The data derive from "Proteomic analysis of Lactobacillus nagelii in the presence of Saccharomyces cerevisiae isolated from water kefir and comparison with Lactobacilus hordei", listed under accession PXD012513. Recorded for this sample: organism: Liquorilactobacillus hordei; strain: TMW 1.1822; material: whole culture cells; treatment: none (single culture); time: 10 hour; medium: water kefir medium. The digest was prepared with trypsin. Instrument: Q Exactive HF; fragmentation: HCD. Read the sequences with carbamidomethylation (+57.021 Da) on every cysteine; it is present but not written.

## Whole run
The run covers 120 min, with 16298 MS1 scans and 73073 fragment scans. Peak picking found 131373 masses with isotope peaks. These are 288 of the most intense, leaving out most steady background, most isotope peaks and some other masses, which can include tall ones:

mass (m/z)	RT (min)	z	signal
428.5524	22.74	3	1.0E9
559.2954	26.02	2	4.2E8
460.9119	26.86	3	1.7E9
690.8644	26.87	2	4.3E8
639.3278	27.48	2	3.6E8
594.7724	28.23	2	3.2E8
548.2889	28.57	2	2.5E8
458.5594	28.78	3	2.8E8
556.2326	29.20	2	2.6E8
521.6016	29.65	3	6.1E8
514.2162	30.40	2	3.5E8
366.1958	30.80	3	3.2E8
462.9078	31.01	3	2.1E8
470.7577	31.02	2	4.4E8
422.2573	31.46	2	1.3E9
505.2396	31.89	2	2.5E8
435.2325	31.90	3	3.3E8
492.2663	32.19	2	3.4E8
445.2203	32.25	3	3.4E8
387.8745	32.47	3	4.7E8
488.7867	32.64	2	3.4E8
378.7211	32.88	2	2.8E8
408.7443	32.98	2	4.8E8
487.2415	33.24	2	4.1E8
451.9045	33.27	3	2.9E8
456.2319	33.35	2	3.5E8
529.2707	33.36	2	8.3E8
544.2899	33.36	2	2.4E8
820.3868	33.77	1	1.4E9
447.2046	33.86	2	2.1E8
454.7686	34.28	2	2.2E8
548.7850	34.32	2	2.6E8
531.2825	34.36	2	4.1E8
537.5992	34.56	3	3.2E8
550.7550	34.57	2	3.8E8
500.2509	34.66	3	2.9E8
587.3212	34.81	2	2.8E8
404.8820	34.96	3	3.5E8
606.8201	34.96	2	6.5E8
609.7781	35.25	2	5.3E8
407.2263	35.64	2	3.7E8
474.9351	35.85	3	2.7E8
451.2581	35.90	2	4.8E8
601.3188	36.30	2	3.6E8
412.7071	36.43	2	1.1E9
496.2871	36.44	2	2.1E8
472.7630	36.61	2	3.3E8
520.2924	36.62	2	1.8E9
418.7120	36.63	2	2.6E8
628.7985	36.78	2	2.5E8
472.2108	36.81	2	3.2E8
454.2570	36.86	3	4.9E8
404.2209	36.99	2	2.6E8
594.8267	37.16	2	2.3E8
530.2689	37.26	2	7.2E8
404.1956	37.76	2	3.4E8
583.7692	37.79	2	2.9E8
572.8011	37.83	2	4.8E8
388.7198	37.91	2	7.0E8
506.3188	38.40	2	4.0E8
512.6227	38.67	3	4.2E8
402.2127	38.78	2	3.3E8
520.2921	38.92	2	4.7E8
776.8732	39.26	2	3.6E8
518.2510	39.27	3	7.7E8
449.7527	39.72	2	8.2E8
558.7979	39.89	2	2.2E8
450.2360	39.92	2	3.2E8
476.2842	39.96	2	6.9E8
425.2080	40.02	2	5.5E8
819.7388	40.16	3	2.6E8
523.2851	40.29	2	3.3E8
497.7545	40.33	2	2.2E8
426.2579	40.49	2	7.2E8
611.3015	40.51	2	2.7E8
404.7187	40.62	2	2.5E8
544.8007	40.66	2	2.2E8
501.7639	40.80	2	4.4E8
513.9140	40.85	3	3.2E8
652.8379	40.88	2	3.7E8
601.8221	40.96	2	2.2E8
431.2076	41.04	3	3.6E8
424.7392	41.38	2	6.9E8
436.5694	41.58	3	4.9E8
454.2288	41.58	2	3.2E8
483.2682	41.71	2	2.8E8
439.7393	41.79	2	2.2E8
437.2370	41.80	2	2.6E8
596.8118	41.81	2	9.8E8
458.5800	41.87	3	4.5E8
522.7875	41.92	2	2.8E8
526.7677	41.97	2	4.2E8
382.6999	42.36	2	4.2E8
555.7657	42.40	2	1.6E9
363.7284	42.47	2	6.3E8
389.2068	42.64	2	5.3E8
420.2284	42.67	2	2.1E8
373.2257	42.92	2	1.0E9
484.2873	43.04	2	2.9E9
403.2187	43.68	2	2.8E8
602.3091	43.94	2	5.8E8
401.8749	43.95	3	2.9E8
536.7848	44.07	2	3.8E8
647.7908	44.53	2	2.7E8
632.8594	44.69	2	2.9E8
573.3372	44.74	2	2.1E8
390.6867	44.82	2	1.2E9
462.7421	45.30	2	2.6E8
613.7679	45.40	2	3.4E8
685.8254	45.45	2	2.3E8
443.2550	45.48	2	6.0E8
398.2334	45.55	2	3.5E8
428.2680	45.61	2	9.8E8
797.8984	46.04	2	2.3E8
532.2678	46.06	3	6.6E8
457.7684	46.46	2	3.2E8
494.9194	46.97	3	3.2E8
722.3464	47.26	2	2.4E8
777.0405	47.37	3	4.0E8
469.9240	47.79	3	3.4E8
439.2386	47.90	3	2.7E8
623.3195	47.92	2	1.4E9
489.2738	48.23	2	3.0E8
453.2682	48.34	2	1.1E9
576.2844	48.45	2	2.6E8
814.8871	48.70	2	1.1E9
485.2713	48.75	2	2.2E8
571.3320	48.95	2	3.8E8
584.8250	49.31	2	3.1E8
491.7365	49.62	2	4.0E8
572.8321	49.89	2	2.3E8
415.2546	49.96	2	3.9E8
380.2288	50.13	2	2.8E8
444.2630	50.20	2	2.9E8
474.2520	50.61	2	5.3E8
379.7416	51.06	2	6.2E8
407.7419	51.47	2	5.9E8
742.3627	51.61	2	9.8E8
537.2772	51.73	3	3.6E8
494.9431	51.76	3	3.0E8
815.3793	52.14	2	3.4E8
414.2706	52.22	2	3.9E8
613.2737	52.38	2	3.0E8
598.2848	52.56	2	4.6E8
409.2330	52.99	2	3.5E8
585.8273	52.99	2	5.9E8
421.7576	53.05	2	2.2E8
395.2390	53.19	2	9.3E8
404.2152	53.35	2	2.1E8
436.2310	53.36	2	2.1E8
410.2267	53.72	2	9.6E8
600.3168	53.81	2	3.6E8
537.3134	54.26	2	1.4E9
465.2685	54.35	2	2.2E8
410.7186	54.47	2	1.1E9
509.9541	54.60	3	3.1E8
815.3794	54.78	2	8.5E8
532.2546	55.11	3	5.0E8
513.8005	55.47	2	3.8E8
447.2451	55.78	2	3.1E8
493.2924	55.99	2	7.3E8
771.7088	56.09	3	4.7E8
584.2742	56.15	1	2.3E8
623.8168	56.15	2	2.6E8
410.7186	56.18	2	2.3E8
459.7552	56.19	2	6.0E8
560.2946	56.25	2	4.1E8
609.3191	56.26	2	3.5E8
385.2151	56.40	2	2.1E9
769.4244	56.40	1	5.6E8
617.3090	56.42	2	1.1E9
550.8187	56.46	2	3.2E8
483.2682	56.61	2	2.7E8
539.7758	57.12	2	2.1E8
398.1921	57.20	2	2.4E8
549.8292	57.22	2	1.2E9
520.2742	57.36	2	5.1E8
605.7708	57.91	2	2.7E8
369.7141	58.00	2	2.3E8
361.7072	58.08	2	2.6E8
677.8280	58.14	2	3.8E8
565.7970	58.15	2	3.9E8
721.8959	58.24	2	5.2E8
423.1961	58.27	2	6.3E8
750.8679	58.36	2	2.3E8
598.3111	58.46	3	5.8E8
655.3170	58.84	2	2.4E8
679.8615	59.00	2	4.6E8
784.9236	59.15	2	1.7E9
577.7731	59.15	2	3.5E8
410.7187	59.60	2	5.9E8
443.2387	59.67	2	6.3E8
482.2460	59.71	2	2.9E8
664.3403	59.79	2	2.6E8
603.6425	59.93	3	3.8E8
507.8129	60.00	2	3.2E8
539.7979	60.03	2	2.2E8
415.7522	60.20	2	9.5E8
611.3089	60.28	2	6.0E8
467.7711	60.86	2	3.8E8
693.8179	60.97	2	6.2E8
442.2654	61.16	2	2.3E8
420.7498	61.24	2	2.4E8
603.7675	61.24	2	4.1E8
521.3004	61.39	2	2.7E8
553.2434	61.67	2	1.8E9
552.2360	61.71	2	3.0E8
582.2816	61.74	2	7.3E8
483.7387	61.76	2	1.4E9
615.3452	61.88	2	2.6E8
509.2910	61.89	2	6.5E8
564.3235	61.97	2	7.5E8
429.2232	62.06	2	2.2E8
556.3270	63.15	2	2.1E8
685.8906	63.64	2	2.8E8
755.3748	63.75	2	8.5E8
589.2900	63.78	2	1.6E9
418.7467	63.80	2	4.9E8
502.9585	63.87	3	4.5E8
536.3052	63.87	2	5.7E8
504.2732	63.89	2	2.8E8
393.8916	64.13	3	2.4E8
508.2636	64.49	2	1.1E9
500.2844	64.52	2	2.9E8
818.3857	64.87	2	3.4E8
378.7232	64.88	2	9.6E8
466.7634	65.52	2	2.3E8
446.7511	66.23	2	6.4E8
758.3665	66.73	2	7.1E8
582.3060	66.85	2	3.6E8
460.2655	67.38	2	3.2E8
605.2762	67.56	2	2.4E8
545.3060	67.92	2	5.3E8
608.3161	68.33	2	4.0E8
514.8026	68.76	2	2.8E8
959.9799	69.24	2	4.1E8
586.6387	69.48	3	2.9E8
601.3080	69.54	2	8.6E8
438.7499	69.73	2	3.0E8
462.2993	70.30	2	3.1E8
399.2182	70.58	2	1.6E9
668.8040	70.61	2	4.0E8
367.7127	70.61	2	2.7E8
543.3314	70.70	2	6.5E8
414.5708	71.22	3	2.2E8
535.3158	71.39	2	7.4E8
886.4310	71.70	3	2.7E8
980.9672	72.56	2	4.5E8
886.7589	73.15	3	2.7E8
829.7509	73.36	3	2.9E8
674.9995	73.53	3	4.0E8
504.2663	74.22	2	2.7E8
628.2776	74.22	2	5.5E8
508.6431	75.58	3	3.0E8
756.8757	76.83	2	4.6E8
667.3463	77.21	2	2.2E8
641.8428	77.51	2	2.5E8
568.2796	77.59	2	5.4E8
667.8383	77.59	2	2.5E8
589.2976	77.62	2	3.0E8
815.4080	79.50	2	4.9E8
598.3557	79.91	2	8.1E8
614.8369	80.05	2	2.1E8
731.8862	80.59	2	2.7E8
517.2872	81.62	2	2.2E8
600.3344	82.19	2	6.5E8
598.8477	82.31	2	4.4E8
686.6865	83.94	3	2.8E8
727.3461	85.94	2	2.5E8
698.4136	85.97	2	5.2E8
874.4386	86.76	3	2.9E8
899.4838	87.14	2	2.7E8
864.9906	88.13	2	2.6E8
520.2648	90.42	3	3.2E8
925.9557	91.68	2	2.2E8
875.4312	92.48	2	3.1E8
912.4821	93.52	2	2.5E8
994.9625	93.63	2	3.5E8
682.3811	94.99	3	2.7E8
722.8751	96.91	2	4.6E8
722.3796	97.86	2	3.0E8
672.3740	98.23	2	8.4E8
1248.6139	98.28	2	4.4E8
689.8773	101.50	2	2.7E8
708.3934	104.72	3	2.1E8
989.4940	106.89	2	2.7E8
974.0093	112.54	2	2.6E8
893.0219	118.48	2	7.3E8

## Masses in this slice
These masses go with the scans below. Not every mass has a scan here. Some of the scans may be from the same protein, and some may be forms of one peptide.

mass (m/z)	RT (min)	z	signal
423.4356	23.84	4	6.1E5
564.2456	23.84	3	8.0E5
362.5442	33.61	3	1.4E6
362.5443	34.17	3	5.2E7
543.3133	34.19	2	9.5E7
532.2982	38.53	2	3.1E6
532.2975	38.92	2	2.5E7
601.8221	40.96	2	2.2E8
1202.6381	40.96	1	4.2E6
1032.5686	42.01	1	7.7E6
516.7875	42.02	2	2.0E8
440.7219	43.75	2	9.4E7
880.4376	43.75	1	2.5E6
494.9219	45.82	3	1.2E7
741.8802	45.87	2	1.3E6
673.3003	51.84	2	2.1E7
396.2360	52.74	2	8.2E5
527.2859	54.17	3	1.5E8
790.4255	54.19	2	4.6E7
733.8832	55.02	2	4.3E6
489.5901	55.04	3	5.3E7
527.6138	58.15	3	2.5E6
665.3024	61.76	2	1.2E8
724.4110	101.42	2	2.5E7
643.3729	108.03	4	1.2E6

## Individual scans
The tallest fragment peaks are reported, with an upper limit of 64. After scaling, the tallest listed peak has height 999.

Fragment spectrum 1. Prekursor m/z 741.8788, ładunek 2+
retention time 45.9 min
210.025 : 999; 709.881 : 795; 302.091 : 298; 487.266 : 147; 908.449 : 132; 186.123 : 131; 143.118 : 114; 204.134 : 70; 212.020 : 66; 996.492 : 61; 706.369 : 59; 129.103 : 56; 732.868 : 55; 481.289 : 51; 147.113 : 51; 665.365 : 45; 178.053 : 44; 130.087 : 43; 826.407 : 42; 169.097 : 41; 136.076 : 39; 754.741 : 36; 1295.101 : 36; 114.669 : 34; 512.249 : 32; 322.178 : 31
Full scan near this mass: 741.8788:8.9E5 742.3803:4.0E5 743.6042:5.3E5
Matched peaks: 129.103 -> y1-18, 130.087 -> y1-17, 147.113 -> y1, 169.097 -> b2, 186.123 -> y2-18, 204.134 -> y2, 481.289 -> b5, 487.266 -> y4, 709.881 -> precursor-64^2+, 732.868 -> precursor-18^2+, 996.492 -> b10
Putative peptide: APVGRPSPM(+15.99)SPWGK (confidence 99%)

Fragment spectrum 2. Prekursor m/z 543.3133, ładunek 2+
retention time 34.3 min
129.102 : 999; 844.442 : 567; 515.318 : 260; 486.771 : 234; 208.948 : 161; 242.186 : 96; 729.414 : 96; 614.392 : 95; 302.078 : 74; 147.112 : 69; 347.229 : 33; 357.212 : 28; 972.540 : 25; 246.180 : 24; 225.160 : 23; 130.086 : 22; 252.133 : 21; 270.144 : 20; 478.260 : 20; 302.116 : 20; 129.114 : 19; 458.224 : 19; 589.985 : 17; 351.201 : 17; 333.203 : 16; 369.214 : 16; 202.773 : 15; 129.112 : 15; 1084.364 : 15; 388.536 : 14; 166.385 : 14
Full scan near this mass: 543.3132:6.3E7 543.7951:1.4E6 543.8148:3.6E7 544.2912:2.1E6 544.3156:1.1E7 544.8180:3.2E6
Matched peaks: 129.102 -> y1-18, 130.086 -> y1-17, 147.112 -> y1, 225.160 -> b2-17, 242.186 -> b2, 246.180 -> y2, 252.133 -> int(PAT-18), 270.144 -> int(PAT), 347.229 -> y3, 357.212 -> b3, 369.214 -> int(VPAT), 458.224 -> int(KDDV), 478.260 -> y9-17^2+, 486.771 -> y9^2+, 515.318 -> y5, 614.392 -> y6, 729.414 -> y7, 844.442 -> y8, 972.540 -> y9
Putative peptide: IKDDVPATVK (confidence 65%); alternatively LKDDVPATVK (confidence 35%)

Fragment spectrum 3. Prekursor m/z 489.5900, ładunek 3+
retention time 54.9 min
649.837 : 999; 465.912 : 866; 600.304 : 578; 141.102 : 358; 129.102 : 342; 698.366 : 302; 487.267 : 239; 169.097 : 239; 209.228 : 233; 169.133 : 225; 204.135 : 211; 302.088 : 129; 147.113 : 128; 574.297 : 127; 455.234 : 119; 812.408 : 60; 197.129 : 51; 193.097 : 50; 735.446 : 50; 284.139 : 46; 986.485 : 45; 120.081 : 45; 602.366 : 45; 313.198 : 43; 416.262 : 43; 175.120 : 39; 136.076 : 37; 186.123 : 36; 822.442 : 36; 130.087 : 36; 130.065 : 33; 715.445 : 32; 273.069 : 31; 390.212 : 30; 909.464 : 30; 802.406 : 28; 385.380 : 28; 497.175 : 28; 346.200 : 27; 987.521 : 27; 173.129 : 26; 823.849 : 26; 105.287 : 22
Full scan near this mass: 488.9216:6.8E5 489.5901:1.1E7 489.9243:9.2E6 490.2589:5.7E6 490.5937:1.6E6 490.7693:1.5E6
Against scan 1, the neutral mass is about 15.99 Da lighter. Shared peaks include scan 1's b2, y1, y2 and y4.
Matched peaks: 129.102 -> y1-18, 130.087 -> y1-17, 141.102 -> a2, 147.113 -> y1, 169.097 -> b2, 169.133 -> int(PV-28), 186.123 -> y2-18, 197.129 -> int(PV), 204.135 -> y2, 284.139 -> int(PW), 313.198 -> int(VGR), 390.212 -> y3, 465.912 -> y13^3+, 487.267 -> y4, 574.297 -> y5, 600.304 -> y11^2+, 649.837 -> y12^2+, 698.366 -> y13^2+, 986.485 -> y9
Putative peptide: APVGRPSPMSPWGK (confidence 99%)

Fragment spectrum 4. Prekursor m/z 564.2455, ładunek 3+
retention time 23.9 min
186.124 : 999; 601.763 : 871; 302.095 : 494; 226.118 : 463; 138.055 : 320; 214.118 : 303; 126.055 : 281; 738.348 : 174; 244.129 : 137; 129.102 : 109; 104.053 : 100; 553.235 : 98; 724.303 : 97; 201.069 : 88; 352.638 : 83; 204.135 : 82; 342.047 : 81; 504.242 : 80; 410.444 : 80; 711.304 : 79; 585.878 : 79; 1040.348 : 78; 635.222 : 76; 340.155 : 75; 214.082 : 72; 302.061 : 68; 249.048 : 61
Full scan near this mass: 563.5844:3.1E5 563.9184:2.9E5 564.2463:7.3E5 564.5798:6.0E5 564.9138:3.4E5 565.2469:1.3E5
Matched peaks: 104.053 -> imm M, 129.102 -> y1-18, 186.124 -> y2-18, 204.135 -> y2, 226.118 -> b3-18, 244.129 -> b3, 504.242 -> y6, 553.235 -> y11^2+, 601.763 -> y12^2+, 724.303 -> y14^2+, 738.348 -> y8
Putative peptide: GSVMNPN(+0.98)DHPHGGGEGK (confidence 85%); alternatively another sequence or form (confidence 15%)

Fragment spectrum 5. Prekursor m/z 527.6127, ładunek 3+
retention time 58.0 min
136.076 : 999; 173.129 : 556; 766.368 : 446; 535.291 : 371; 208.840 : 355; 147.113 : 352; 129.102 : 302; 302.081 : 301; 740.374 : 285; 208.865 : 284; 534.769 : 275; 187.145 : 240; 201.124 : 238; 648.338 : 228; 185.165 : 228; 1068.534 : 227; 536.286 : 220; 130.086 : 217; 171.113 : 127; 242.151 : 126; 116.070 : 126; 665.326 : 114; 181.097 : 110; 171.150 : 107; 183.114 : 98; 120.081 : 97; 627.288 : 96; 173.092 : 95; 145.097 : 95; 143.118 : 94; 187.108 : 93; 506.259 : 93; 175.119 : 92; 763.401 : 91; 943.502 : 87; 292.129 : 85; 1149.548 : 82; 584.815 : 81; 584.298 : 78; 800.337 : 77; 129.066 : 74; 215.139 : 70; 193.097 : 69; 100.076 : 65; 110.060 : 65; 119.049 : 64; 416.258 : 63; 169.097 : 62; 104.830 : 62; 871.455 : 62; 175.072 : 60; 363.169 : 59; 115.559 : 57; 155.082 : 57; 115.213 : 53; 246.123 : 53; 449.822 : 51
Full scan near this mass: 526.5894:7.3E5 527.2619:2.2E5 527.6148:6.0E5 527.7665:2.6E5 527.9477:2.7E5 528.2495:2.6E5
Matched peaks: 129.102 -> y1-18, 130.086 -> y1-17, 145.097 -> a2, 147.113 -> y1, 155.082 -> b2-18, 173.092 -> b2, 187.145 -> y3^2+, 242.151 -> int(IGA), 506.259 -> y8^2+, 534.769 -> y9^2+, 584.298 -> y10^2+, 648.338 -> y12^2+, 1068.534 -> y9
Putative peptide: ATIGAVGN(+0.98)EQHELIK (confidence 85%); alternatively another sequence or form (confidence 15%)

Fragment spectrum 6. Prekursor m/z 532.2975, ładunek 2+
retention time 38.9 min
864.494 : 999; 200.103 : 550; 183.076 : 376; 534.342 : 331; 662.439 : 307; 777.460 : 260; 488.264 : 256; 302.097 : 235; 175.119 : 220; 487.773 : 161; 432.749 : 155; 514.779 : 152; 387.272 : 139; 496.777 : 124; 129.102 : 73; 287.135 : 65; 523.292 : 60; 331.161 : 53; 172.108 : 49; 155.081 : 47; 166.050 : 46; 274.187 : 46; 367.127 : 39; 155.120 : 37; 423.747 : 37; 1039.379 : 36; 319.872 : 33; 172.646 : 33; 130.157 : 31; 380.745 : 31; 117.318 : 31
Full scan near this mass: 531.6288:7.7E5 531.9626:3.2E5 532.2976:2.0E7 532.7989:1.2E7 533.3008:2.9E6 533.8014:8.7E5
Matched peaks: 172.108 -> a2, 175.119 -> y1, 183.076 -> b2-17, 200.103 -> b2, 274.187 -> y2, 287.135 -> b3, 331.161 -> int(SDK), 387.272 -> y3, 423.747 -> y7-18^2+, 432.749 -> y7^2+, 487.773 -> y8-18^2+, 488.264 -> y8-17^2+, 496.777 -> y8^2+, 523.292 -> precursor-18^2+, 534.342 -> y4, 662.439 -> y5, 777.460 -> y6, 864.494 -> y7
Putative peptide: AQSDKFIVR (confidence 99%)

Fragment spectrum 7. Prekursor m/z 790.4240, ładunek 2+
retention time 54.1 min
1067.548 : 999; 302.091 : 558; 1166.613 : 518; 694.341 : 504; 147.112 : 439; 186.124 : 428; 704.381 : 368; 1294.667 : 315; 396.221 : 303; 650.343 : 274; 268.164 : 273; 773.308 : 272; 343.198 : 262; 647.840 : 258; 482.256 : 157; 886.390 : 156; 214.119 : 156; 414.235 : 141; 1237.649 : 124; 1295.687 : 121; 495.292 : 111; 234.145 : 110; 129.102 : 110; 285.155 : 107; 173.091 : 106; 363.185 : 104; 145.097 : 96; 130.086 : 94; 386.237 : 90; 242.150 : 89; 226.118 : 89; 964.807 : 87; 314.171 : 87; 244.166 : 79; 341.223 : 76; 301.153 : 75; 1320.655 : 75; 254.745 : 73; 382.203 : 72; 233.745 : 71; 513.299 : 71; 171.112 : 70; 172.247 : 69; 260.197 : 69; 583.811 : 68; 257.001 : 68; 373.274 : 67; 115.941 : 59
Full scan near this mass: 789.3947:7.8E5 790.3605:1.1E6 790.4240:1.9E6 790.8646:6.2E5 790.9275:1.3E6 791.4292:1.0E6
Relative to scan 5, the neutral mass is about 0.98 Da lighter. Shared peaks include that scan's b2 and y1. Shifted by that mass, divided by the ion's charge: that scan's y9 to 1067.548, y10^2+ to 583.811, y12^2+ to 647.840.
Matched peaks: 129.102 -> y1-18, 130.086 -> y1-17, 145.097 -> a2, 147.112 -> y1, 171.112 -> int(IG), 173.091 -> b2, 242.150 -> int(IGA), 260.197 -> y2, 268.164 -> b3-18, 285.155 -> int(GAVG), 343.198 -> b4, 386.237 -> a5, 396.221 -> b5-18, 414.235 -> b5, 495.292 -> b6-18, 513.299 -> b6, 583.811 -> y10^2+, 647.840 -> y12^2+, 704.381 -> y13^2+, 1067.548 -> y9, 1166.613 -> y10, 1237.649 -> y11, 1294.667 -> y12, 1320.655 -> b13
Putative peptide: ATIGAVGNEQHELIK (confidence 99%)

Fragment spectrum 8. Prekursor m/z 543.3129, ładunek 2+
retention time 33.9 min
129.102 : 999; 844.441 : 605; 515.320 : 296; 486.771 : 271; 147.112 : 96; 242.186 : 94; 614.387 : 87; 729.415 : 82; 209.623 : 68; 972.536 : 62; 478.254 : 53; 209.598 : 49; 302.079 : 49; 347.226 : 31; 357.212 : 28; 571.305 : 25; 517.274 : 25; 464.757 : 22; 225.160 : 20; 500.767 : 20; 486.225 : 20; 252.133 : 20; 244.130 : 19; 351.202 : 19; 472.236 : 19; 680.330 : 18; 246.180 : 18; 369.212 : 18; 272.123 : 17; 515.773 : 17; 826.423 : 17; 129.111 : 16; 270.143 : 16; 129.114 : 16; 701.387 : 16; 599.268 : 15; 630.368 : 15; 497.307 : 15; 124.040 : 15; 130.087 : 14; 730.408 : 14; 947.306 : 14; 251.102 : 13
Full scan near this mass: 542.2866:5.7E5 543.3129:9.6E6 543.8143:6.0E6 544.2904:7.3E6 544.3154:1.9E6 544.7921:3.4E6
Matched peaks: 129.102 -> y1-18, 130.087 -> y1-17, 147.112 -> y1, 225.160 -> b2-17, 242.186 -> b2, 244.130 -> int(KD), 246.180 -> y2, 252.133 -> int(PAT-18), 270.143 -> int(PAT), 347.226 -> y3, 357.212 -> b3, 369.212 -> int(VPAT), 472.236 -> b4, 478.254 -> y9-17^2+, 486.771 -> y9^2+, 497.307 -> y5-18, 515.320 -> y5, 571.305 -> b5, 614.387 -> y6, 729.415 -> y7, 826.423 -> y8-18, 844.441 -> y8, 972.536 -> y9
Putative peptide: IKDDVPATVK (confidence 65%); alternatively LKDDVPATVK (confidence 35%)

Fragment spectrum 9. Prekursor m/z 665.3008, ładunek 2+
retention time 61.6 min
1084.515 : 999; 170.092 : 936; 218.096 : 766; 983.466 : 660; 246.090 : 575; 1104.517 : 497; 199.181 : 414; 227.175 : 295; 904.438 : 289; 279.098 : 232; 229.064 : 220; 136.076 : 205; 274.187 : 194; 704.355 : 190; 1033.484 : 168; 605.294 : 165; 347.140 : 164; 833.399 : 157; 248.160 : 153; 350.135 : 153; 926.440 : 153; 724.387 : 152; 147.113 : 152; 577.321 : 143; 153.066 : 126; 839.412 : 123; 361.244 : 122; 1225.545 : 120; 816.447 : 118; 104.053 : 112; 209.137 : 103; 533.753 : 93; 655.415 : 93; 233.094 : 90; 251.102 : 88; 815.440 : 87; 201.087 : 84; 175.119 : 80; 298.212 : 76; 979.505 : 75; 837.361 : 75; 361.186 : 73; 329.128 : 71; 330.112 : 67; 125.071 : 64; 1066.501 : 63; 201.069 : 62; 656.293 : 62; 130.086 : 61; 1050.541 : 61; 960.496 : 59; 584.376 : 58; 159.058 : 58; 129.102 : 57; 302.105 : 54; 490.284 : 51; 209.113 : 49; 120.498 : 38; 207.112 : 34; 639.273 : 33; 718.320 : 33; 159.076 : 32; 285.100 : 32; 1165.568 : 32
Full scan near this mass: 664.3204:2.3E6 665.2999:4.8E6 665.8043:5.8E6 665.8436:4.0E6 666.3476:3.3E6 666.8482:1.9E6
Matched peaks: 104.053 -> imm M, 129.102 -> y1-18, 130.086 -> y1-17, 147.113 -> y1, 159.076 -> int(TG), 218.096 -> a2, 229.064 -> b2-17, 233.094 -> int(MT), 246.090 -> b2, 248.160 -> y2, 329.128 -> b3-18, 330.112 -> b3-17, 347.140 -> b3, 350.135 -> int(SDF), 361.244 -> y3, 490.284 -> y4, 533.753 -> y10-18^2+, 577.321 -> y5, 656.293 -> precursor-18^2+, 724.387 -> y6, 839.412 -> y7, 926.440 -> y8, 983.466 -> y9, 1066.501 -> y10-18, 1084.515 -> y10
Putative peptide: NMTGSDFSEITK (confidence 99%)
Likely also present: ILAEAEVSEDVR/2 at m/z 665.85, with 175.119 -> y1, 227.175 -> b2, 274.187 -> y2, 298.212 -> b3, 704.355 -> y6, 833.399 -> y7, 904.438 -> y8, 1033.484 -> y9, 1104.517 -> y10

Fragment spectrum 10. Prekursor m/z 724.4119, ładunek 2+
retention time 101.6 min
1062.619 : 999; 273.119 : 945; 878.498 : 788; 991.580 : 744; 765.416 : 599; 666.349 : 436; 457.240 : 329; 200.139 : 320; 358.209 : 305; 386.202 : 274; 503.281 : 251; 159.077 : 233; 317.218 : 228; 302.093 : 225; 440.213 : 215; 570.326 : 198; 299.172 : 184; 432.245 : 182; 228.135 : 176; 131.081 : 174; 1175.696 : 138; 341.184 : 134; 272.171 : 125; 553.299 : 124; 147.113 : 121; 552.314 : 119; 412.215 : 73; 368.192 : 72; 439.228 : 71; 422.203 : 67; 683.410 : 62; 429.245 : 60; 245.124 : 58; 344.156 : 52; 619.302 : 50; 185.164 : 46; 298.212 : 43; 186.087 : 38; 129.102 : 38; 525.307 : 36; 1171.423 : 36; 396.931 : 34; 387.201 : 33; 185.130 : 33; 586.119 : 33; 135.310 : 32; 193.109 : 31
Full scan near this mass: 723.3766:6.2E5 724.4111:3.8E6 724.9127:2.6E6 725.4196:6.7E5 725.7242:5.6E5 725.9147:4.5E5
Matched peaks: 129.102 -> y1-18, 131.081 -> a2, 147.113 -> y1, 159.077 -> b2, 185.130 -> int(IA), 186.087 -> int(AN), 200.139 -> int(NI-28), 228.135 -> int(NI), 245.124 -> a3, 273.119 -> b3, 298.212 -> int(IAL), 299.172 -> int(ANI), 317.218 -> y3, 358.209 -> a4, 368.192 -> b4-18, 386.202 -> b4, 429.245 -> a5, 432.245 -> y4, 439.228 -> b5-18, 440.213 -> b5-17, 457.240 -> b5, 503.281 -> y5, 552.314 -> b6-18, 553.299 -> b6-17, 570.326 -> b6, 666.349 -> y6, 683.410 -> b7, 765.416 -> y7, 878.498 -> y8, 991.580 -> y9, 1062.619 -> y10, 1175.696 -> y11
Putative peptide: SANIALLVYADGIK (confidence 99%)

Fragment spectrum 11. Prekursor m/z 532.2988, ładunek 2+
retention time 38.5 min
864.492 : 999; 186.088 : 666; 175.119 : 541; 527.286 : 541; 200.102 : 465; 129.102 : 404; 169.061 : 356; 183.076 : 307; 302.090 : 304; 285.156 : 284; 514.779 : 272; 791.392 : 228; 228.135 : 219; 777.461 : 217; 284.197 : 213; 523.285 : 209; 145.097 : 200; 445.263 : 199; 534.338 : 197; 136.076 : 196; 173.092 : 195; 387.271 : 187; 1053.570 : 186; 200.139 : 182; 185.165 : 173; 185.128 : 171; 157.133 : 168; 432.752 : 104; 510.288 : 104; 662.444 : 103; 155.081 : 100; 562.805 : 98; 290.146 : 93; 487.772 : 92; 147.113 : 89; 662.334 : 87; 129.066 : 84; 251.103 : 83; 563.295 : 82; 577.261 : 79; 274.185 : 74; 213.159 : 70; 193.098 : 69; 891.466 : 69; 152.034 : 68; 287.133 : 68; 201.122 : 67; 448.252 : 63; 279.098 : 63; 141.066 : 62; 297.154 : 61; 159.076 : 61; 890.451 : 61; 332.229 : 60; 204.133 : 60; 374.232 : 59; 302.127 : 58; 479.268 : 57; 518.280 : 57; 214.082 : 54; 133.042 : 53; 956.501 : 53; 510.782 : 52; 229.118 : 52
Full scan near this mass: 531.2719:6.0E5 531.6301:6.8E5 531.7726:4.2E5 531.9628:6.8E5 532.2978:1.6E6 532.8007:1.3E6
The same precursor as scan 6 and at about the same time. Recurring here: scan 6's b3, y1, y2, y3, y4, y6, y7 and y7^2+.
Matched peaks: 175.119 -> y1, 183.076 -> b2-17, 200.102 -> b2, 274.185 -> y2, 287.133 -> b3, 387.271 -> y3, 432.752 -> y7^2+, 487.772 -> y8-18^2+, 534.338 -> y4, 777.461 -> y6, 864.492 -> y7
Putative peptide: AQSDKFIVR (confidence 99%)

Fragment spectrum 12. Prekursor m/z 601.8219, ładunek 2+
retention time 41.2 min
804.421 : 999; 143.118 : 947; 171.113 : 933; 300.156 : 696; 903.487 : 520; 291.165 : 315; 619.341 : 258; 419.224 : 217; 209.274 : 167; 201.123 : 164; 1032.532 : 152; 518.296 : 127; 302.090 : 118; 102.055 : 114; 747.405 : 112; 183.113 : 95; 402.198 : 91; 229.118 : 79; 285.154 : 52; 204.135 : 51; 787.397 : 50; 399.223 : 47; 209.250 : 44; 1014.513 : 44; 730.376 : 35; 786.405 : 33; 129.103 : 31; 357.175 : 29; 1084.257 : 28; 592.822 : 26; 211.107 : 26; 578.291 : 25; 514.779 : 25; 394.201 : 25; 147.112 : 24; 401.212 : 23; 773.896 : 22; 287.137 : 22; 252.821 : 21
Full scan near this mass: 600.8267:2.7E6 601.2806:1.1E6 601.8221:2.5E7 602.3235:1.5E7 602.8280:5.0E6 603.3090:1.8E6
Matched peaks: 102.055 -> imm E, 129.103 -> y1-18, 143.118 -> a2, 147.112 -> y1, 171.113 -> b2, 183.113 -> int(TV-18), 201.123 -> int(TV), 204.135 -> y2, 211.107 -> int(EV-18), 229.118 -> int(EV), 285.154 -> int(VGQ), 287.137 -> int(GQT), 291.165 -> y3, 300.156 -> b3, 394.201 -> y8-17^2+, 399.223 -> b4, 401.212 -> y4-18, 402.198 -> y4-17, 419.224 -> y4, 518.296 -> y5, 592.822 -> precursor-18^2+, 619.341 -> y6, 730.376 -> y7-17, 747.405 -> y7, 786.405 -> y8-18, 787.397 -> y8-17, 804.421 -> y8, 903.487 -> y9, 1014.513 -> y10-18, 1032.532 -> y10
Putative peptide: GLEVGQTVQSGK (confidence 99%)

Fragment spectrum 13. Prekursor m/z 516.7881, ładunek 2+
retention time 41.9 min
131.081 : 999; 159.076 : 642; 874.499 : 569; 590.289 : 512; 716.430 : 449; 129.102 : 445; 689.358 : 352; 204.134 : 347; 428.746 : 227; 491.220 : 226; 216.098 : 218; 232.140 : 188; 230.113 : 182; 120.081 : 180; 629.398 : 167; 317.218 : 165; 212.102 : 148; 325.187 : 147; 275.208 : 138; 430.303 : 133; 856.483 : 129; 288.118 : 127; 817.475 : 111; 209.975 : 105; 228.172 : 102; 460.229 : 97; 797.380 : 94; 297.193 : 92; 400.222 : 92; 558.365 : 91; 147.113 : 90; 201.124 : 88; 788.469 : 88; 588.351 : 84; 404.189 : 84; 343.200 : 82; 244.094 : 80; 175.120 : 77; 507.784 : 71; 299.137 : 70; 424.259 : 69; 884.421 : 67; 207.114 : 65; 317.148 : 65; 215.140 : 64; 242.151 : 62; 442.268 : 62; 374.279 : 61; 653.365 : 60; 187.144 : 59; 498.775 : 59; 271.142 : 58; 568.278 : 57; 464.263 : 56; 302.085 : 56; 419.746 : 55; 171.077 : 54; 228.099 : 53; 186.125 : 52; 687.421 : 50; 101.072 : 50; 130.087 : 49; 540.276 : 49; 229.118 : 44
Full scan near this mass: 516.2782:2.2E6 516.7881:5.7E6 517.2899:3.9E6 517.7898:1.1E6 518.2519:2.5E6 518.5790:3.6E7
Matched peaks: 101.072 -> imm Q, 129.102 -> y1-18, 130.087 -> y1-17, 131.081 -> a2, 147.113 -> y1, 159.076 -> b2, 186.125 -> y2-18, 204.134 -> y2, 212.102 -> int(AGT-18), 216.098 -> b3, 230.113 -> int(AGT), 242.151 -> int(QL), 299.137 -> b4-18, 317.148 -> b4, 317.218 -> y3, 400.222 -> int(SAQL), 428.746 -> y9-18^2+, 430.303 -> y4, 464.263 -> y10-18^2+, 507.784 -> precursor-18^2+, 558.365 -> y5, 629.398 -> y6, 716.430 -> y7, 817.475 -> y8, 856.483 -> y9-18, 874.499 -> y9
Putative peptide: SAGTSAQLLGK (confidence 99%)

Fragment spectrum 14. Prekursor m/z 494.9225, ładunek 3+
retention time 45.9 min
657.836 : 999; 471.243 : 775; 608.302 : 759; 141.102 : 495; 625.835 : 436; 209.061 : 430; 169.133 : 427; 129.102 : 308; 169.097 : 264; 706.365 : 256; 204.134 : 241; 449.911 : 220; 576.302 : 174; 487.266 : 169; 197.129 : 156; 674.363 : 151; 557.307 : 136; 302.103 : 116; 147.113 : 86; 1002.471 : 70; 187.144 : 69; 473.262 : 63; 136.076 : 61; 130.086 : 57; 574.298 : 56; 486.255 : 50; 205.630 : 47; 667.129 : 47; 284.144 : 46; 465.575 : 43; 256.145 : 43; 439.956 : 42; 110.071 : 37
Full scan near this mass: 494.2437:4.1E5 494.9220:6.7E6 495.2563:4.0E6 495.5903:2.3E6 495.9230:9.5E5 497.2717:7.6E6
Same neutral mass as scan 1, at another charge and at about the same time. Recurring here: scan 1's b2, y1, y2 and y4.
Matched peaks: 129.102 -> y1-18, 130.086 -> y1-17, 141.102 -> a2, 147.113 -> y1, 169.097 -> b2, 169.133 -> int(PV-28), 197.129 -> int(PV), 204.134 -> y2, 471.243 -> y13^3+, 487.266 -> y4, 574.298 -> y5, 576.302 -> y11-64^2+, 608.302 -> y11^2+, 625.835 -> y12-64^2+, 657.836 -> y12^2+, 674.363 -> y13-64^2+, 706.365 -> y13^2+, 1002.471 -> y9
Putative peptide: APVGRPSPM(+15.99)SPWGK (confidence 99%)

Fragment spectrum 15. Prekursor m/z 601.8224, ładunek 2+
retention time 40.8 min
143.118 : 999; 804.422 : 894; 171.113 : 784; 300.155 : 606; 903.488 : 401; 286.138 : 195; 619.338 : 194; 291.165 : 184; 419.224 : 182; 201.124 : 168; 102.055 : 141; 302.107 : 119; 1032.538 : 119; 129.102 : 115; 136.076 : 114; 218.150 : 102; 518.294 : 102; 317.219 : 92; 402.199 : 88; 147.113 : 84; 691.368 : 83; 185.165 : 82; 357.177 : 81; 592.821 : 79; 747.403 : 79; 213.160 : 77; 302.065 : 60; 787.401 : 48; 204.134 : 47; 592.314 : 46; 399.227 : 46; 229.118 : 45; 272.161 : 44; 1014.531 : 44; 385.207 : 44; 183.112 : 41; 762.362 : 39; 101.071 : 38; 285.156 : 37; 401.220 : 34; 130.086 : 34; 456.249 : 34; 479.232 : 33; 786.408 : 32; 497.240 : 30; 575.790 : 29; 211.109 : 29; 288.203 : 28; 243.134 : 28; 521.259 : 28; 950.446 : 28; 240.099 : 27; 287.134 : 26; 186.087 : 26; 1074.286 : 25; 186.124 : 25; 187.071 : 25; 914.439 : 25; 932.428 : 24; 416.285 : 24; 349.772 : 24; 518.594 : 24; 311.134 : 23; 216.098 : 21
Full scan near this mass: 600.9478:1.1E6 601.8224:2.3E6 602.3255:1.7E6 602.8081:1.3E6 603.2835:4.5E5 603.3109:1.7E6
Same precursor as scan 12 and at about the same time. Shared peaks include that scan's y3, y4, y5, y6, y7, y8, y9 and y10.
Matched peaks: 101.071 -> imm Q, 102.055 -> imm E, 129.102 -> y1-18, 130.086 -> y1-17, 143.118 -> a2, 147.113 -> y1, 171.113 -> b2, 183.112 -> int(TV-18), 186.087 -> int(GQ), 186.124 -> y2-18, 201.124 -> int(TV), 204.134 -> y2, 211.109 -> int(EV-18), 216.098 -> int(QS), 229.118 -> int(EV), 243.134 -> int(LE), 272.161 -> a3, 285.156 -> int(VGQ), 286.138 -> int(EVG), 287.134 -> int(GQT), 291.165 -> y3, 300.155 -> b3, 399.227 -> b4, 401.220 -> y4-18, 402.199 -> y4-17, 419.224 -> y4, 456.249 -> b5, 518.294 -> y5, 592.821 -> precursor-18^2+, 619.338 -> y6, 747.403 -> y7, 786.408 -> y8-18, 787.401 -> y8-17, 804.422 -> y8, 903.488 -> y9, 1014.531 -> y10-18, 1032.538 -> y10
Putative peptide: GLEVGQTVQSGK (confidence 99%)

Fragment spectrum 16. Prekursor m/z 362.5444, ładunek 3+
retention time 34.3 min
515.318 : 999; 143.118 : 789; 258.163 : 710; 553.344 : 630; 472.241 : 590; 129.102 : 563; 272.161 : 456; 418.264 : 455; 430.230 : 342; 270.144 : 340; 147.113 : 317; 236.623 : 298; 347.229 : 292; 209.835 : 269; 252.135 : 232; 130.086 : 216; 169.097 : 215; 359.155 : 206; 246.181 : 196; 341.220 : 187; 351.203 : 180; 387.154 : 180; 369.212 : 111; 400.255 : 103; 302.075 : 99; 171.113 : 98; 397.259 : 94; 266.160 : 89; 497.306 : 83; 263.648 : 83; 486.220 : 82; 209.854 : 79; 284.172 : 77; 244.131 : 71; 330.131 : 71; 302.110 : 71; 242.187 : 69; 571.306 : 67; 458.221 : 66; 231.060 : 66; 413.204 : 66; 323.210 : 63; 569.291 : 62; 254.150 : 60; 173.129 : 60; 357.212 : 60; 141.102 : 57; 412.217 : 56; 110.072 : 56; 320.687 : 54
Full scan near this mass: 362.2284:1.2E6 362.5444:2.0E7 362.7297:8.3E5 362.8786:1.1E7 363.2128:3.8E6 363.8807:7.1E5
Matched peaks: 129.102 -> y1-18, 130.086 -> y1-17, 141.102 -> int(PA-28), 147.113 -> y1, 169.097 -> int(PA), 231.060 -> int(DD), 236.623 -> b4^2+, 242.187 -> b2, 244.131 -> int(KD), 246.181 -> y2, 252.135 -> int(PAT-18), 254.150 -> int(ATV-18), 258.163 -> y5^2+, 270.144 -> int(PAT), 272.161 -> int(ATV), 330.131 -> int(DDV), 347.229 -> y3, 357.212 -> b3, 359.155 -> int(KDD), 369.212 -> int(VPAT), 400.255 -> y4-18, 412.217 -> b8-17^2+, 418.264 -> y4, 458.221 -> int(KDDV), 472.241 -> b4, 497.306 -> y5-18, 515.318 -> y5, 571.306 -> b5
Putative peptide: IKDDVPATVK (confidence 65%); alternatively LKDDVPATVK (confidence 35%)

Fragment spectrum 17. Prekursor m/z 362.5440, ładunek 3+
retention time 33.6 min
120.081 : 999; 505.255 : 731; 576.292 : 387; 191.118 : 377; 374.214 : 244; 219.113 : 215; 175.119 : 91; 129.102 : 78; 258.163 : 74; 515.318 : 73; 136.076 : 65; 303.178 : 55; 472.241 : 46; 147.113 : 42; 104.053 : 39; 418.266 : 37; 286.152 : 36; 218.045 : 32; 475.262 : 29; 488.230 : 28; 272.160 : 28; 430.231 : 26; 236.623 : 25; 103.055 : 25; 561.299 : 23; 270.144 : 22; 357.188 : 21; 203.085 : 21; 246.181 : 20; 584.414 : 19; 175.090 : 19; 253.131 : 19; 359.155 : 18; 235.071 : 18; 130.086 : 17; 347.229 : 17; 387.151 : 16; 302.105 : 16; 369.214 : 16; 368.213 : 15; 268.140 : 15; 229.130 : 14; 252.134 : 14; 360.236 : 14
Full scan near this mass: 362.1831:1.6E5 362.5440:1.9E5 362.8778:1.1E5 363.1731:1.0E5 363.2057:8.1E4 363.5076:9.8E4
Matched peaks: 129.102 -> y1-18, 130.086 -> y1-17, 147.113 -> y1, 236.623 -> b4^2+, 246.181 -> y2, 258.163 -> y5^2+, 347.229 -> y3, 418.266 -> y4, 472.241 -> b4, 515.318 -> y5
Putative peptide: IKDDVPATVK (confidence 60%); alternatively LKDDVPATVK (confidence 30%)

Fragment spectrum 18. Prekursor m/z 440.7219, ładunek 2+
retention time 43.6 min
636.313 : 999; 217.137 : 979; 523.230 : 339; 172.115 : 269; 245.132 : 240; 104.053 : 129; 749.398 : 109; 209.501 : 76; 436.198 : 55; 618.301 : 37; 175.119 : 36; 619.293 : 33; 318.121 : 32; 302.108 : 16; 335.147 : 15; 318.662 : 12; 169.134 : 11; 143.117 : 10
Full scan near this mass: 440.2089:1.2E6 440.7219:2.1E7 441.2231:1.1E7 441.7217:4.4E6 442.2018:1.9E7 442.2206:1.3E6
Matched peaks: 104.053 -> imm M, 175.119 -> y1, 217.137 -> a2, 245.132 -> b2, 318.121 -> y2-17, 318.662 -> y5^2+, 335.147 -> y2, 436.198 -> y3, 523.230 -> y4, 618.301 -> y5-18, 619.293 -> y5-17, 636.313 -> y5, 749.398 -> y6
Putative peptide: MILSTCR (confidence 99%)

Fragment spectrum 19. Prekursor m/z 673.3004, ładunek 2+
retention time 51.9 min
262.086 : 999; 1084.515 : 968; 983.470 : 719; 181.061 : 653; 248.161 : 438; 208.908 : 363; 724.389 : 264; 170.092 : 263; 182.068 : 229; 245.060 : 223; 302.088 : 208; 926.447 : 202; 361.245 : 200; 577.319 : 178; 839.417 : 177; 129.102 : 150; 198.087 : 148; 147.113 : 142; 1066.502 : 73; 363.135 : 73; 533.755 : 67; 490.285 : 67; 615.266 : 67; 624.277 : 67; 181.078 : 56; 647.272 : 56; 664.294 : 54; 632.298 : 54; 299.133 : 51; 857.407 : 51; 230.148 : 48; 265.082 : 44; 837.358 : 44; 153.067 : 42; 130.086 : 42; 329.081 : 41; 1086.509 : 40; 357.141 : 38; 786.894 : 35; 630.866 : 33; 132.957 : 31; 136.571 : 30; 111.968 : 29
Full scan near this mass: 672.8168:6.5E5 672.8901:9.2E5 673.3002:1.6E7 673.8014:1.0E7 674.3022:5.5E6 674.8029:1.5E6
Against scan 9, the neutral mass is about 16.00 Da heavier. Shared peaks include that scan's y3, y4, y5, y6, y7, y8, y9 and y10. Shifted by that mass: scan 9's b2 to 262.086, b3 to 363.135.
Matched peaks: 129.102 -> y1-18, 130.086 -> y1-17, 147.113 -> y1, 198.087 -> b2-64, 230.148 -> y2-18, 245.060 -> b2-17, 248.161 -> y2, 262.086 -> b2, 299.133 -> b3-64, 361.245 -> y3, 363.135 -> b3, 490.285 -> y4, 533.755 -> y10-18^2+, 577.319 -> y5, 664.294 -> precursor-18^2+, 724.389 -> y6, 839.417 -> y7, 926.447 -> y8, 983.470 -> y9, 1066.502 -> y10-18, 1084.515 -> y10
Putative peptide: NM(+15.99)TGSDFSEITK (confidence 99%)

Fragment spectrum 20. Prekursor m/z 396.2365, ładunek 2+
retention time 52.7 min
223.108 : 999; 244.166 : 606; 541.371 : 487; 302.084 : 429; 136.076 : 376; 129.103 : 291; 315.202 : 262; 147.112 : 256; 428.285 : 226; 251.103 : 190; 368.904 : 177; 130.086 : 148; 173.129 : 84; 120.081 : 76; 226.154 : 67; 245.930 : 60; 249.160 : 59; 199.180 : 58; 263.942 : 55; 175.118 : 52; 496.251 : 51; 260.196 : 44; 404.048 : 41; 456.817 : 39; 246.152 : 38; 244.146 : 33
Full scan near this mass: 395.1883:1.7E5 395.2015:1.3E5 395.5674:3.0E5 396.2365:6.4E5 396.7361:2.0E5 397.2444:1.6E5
Matched peaks: 129.103 -> y1-18, 130.086 -> y1-17, 136.076 -> imm Y, 147.112 -> y1, 223.108 -> a2, 226.154 -> y2-18, 244.166 -> y2, 251.103 -> b2, 315.202 -> y3, 428.285 -> y4, 541.371 -> y5
Putative peptide: SYILAPK (confidence 99%)

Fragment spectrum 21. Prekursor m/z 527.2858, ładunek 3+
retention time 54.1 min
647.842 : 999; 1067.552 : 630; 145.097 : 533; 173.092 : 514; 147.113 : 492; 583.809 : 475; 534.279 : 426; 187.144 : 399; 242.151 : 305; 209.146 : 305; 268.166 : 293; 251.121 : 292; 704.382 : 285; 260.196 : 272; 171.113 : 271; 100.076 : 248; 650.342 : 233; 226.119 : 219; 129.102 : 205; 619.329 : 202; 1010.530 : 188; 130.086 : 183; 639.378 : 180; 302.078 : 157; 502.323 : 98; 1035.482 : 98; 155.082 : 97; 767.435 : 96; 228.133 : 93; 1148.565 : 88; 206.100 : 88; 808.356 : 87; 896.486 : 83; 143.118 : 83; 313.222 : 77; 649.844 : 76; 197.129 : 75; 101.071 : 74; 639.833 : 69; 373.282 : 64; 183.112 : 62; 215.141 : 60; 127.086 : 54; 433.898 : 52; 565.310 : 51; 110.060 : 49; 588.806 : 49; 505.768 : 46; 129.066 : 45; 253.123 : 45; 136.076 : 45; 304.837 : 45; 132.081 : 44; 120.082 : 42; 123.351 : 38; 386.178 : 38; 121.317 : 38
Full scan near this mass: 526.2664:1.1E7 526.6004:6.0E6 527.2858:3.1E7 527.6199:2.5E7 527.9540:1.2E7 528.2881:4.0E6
Same neutral mass as scan 7, in a different charge state and at about the same time. The peaks in common include that scan's b2, y1, y2, y9, y10^2+, y12^2+ and y13^2+.
Matched peaks: 101.071 -> imm Q, 129.066 -> int(GA), 129.102 -> y1-18, 130.086 -> y1-17, 143.118 -> int(IG-28), 145.097 -> a2, 147.113 -> y1, 155.082 -> b2-18, 171.113 -> int(IG), 173.092 -> b2, 187.144 -> y3^2+, 197.129 -> int(TI-18), 215.141 -> int(TI), 228.133 -> int(GAV), 242.151 -> int(IGA), 260.196 -> y2, 268.166 -> b3-18, 373.282 -> y3, 502.323 -> y4, 505.768 -> y8^2+, 534.279 -> y9^2+, 583.809 -> y10^2+, 619.329 -> y11^2+, 639.378 -> y5, 647.842 -> y12^2+, 704.382 -> y13^2+, 767.435 -> y6, 896.486 -> y7, 1010.530 -> y8, 1067.552 -> y9
Putative peptide: ATIGAVGNEQHELIK (confidence 99%)

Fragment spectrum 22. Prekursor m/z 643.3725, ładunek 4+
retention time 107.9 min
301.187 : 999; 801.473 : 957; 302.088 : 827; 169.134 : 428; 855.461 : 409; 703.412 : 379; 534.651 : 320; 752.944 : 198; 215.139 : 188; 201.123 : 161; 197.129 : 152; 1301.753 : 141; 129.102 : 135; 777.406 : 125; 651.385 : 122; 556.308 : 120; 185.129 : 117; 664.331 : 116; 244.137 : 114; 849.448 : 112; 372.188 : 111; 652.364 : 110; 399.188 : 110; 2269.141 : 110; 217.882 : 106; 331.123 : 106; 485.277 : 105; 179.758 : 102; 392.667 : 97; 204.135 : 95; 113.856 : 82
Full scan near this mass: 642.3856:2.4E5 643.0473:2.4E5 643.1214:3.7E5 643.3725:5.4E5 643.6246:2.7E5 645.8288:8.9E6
Matched peaks: 129.102 -> a2, 169.134 -> int(PV-28), 185.129 -> int(LA), 197.129 -> int(PV), 201.123 -> int(TV), 204.135 -> y2, 215.139 -> int(TL), 301.187 -> y3, 372.188 -> b4, 485.277 -> b5, 534.651 -> y15^3+, 556.308 -> b6, 651.385 -> b7-18, 652.364 -> b7-17, 703.412 -> y13^2+, 752.944 -> y14^2+, 801.473 -> y15^2+, 855.461 -> b9
Putative peptide: VGNTLALADIPVGTVIHNIELKPGK as its M+1 isotope (confidence 90%)

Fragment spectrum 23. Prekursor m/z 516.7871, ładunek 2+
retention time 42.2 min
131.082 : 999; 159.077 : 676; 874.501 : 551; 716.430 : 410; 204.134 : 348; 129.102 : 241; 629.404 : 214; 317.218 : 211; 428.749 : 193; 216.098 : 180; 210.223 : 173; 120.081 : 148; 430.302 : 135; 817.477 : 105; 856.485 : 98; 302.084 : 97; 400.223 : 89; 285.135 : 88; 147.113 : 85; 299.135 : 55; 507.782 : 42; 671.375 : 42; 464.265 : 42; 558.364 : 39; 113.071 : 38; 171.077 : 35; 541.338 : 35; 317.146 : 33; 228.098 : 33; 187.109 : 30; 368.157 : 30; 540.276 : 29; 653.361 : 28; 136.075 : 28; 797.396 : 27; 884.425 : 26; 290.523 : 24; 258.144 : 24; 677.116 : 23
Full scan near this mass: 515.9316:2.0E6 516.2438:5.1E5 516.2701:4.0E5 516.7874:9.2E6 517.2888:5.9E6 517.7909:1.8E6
Same precursor as scan 13 and at about the same time. Shared peaks include scan 13's y2, y3, y4, y5, y6, y7, y8 and y9.
Matched peaks: 129.102 -> y1-18, 131.082 -> a2, 147.113 -> y1, 159.077 -> b2, 187.109 -> y2-17, 204.134 -> y2, 216.098 -> b3, 299.135 -> b4-18, 317.146 -> b4, 317.218 -> y3, 428.749 -> y9-18^2+, 430.302 -> y4, 464.265 -> y10-18^2+, 507.782 -> precursor-18^2+, 541.338 -> y5-17, 558.364 -> y5, 629.404 -> y6, 716.430 -> y7, 817.477 -> y8, 856.485 -> y9-18, 874.501 -> y9
Putative peptide: SAGTSAQLLGK (confidence 99%)

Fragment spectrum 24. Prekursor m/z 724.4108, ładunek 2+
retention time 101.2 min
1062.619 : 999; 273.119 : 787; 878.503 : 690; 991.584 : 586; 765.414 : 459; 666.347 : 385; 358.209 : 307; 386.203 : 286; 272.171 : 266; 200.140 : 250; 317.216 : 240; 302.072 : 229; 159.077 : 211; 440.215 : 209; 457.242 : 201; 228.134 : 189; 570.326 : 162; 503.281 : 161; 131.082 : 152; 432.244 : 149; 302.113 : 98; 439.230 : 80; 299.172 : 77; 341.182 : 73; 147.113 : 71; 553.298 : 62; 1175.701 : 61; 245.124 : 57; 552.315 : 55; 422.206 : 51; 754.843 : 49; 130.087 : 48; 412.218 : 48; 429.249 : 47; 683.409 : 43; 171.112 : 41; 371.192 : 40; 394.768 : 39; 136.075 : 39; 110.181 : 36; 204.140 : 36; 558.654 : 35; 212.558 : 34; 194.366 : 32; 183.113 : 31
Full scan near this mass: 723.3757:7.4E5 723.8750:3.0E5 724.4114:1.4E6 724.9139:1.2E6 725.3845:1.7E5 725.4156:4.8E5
The same precursor as scan 10 and at about the same time. Shared peaks include that scan's y4, y5, y6, y7, y8, y9, y10 and y11.
Matched peaks: 130.087 -> y1-17, 131.082 -> a2, 136.075 -> imm Y, 147.113 -> y1, 159.077 -> b2, 171.112 -> int(GI), 200.140 -> int(NI-28), 228.134 -> int(NI), 245.124 -> a3, 273.119 -> b3, 299.172 -> int(ANI), 317.216 -> y3, 358.209 -> a4, 386.203 -> b4, 429.249 -> a5, 432.244 -> y4, 439.230 -> b5-18, 440.215 -> b5-17, 457.242 -> b5, 503.281 -> y5, 552.315 -> b6-18, 553.298 -> b6-17, 570.326 -> b6, 666.347 -> y6, 683.409 -> b7, 765.414 -> y7, 878.503 -> y8, 991.584 -> y9, 1062.619 -> y10, 1175.701 -> y11
Putative peptide: SANIALLVYADGIK (confidence 99%)

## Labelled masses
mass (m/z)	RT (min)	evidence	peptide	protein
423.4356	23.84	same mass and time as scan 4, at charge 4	GSVMNPN(+0.98)DHPHGGGEGK	rplB
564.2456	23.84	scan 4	GSVMNPN(+0.98)DHPHGGGEGK	rplB
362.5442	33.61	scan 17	IKDDVPATVK (I or L uncertain)	rplB
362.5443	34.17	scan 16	IKDDVPATVK (I or L uncertain)	rplB
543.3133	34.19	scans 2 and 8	IKDDVPATVK (I or L uncertain)	rplB
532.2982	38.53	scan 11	AQSDKFIVR	rplB
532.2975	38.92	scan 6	AQSDKFIVR	rplB
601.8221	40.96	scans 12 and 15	GLEVGQTVQSGK	rplB
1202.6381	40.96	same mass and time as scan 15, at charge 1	GLEVGQTVQSGK	rplB
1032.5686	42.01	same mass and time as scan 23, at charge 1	SAGTSAQLLGK	rplB
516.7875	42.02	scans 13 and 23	SAGTSAQLLGK	rplB
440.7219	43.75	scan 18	MILSTCR	rplB
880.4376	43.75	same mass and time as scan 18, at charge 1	MILSTCR	rplB
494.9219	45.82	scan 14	APVGRPSPM(+15.99)SPWGK	rplB
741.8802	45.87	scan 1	APVGRPSPM(+15.99)SPWGK	rplB
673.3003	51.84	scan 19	NM(+15.99)TGSDFSEITK	rplB
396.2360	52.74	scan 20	SYILAPK	rplB
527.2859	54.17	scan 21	ATIGAVGNEQHELIK	rplB
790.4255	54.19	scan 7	ATIGAVGNEQHELIK	rplB
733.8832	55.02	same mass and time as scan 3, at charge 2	APVGRPSPMSPWGK	rplB
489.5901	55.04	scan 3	APVGRPSPMSPWGK	rplB
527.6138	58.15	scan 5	ATIGAVGN(+0.98)EQHELIK	rplB
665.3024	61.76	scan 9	NMTGSDFSEITK	rplB
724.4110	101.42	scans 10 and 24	SANIALLVYADGIK	rplB
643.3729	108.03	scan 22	VGNTLALADIPVGTVIHNIELKPGK as its M+1 isotope	rplB

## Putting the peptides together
- Scans 1, 2, 3, 4, 5, 6, 7, 8, 9, 10, 11, 12, 13, 14, 15, 16, 17, 18, 19, 20, 21, 22, 23 and 24: 12 peptides of Large ribosomal subunit protein uL2 (rplB, A0A3S6QN24, Liquorilactobacillus hordei). These scans cover residues 15-26, 70-79, 88-120, 126-150, 157-167, 183-204, 222-252 and 264-272 of its 276 residues.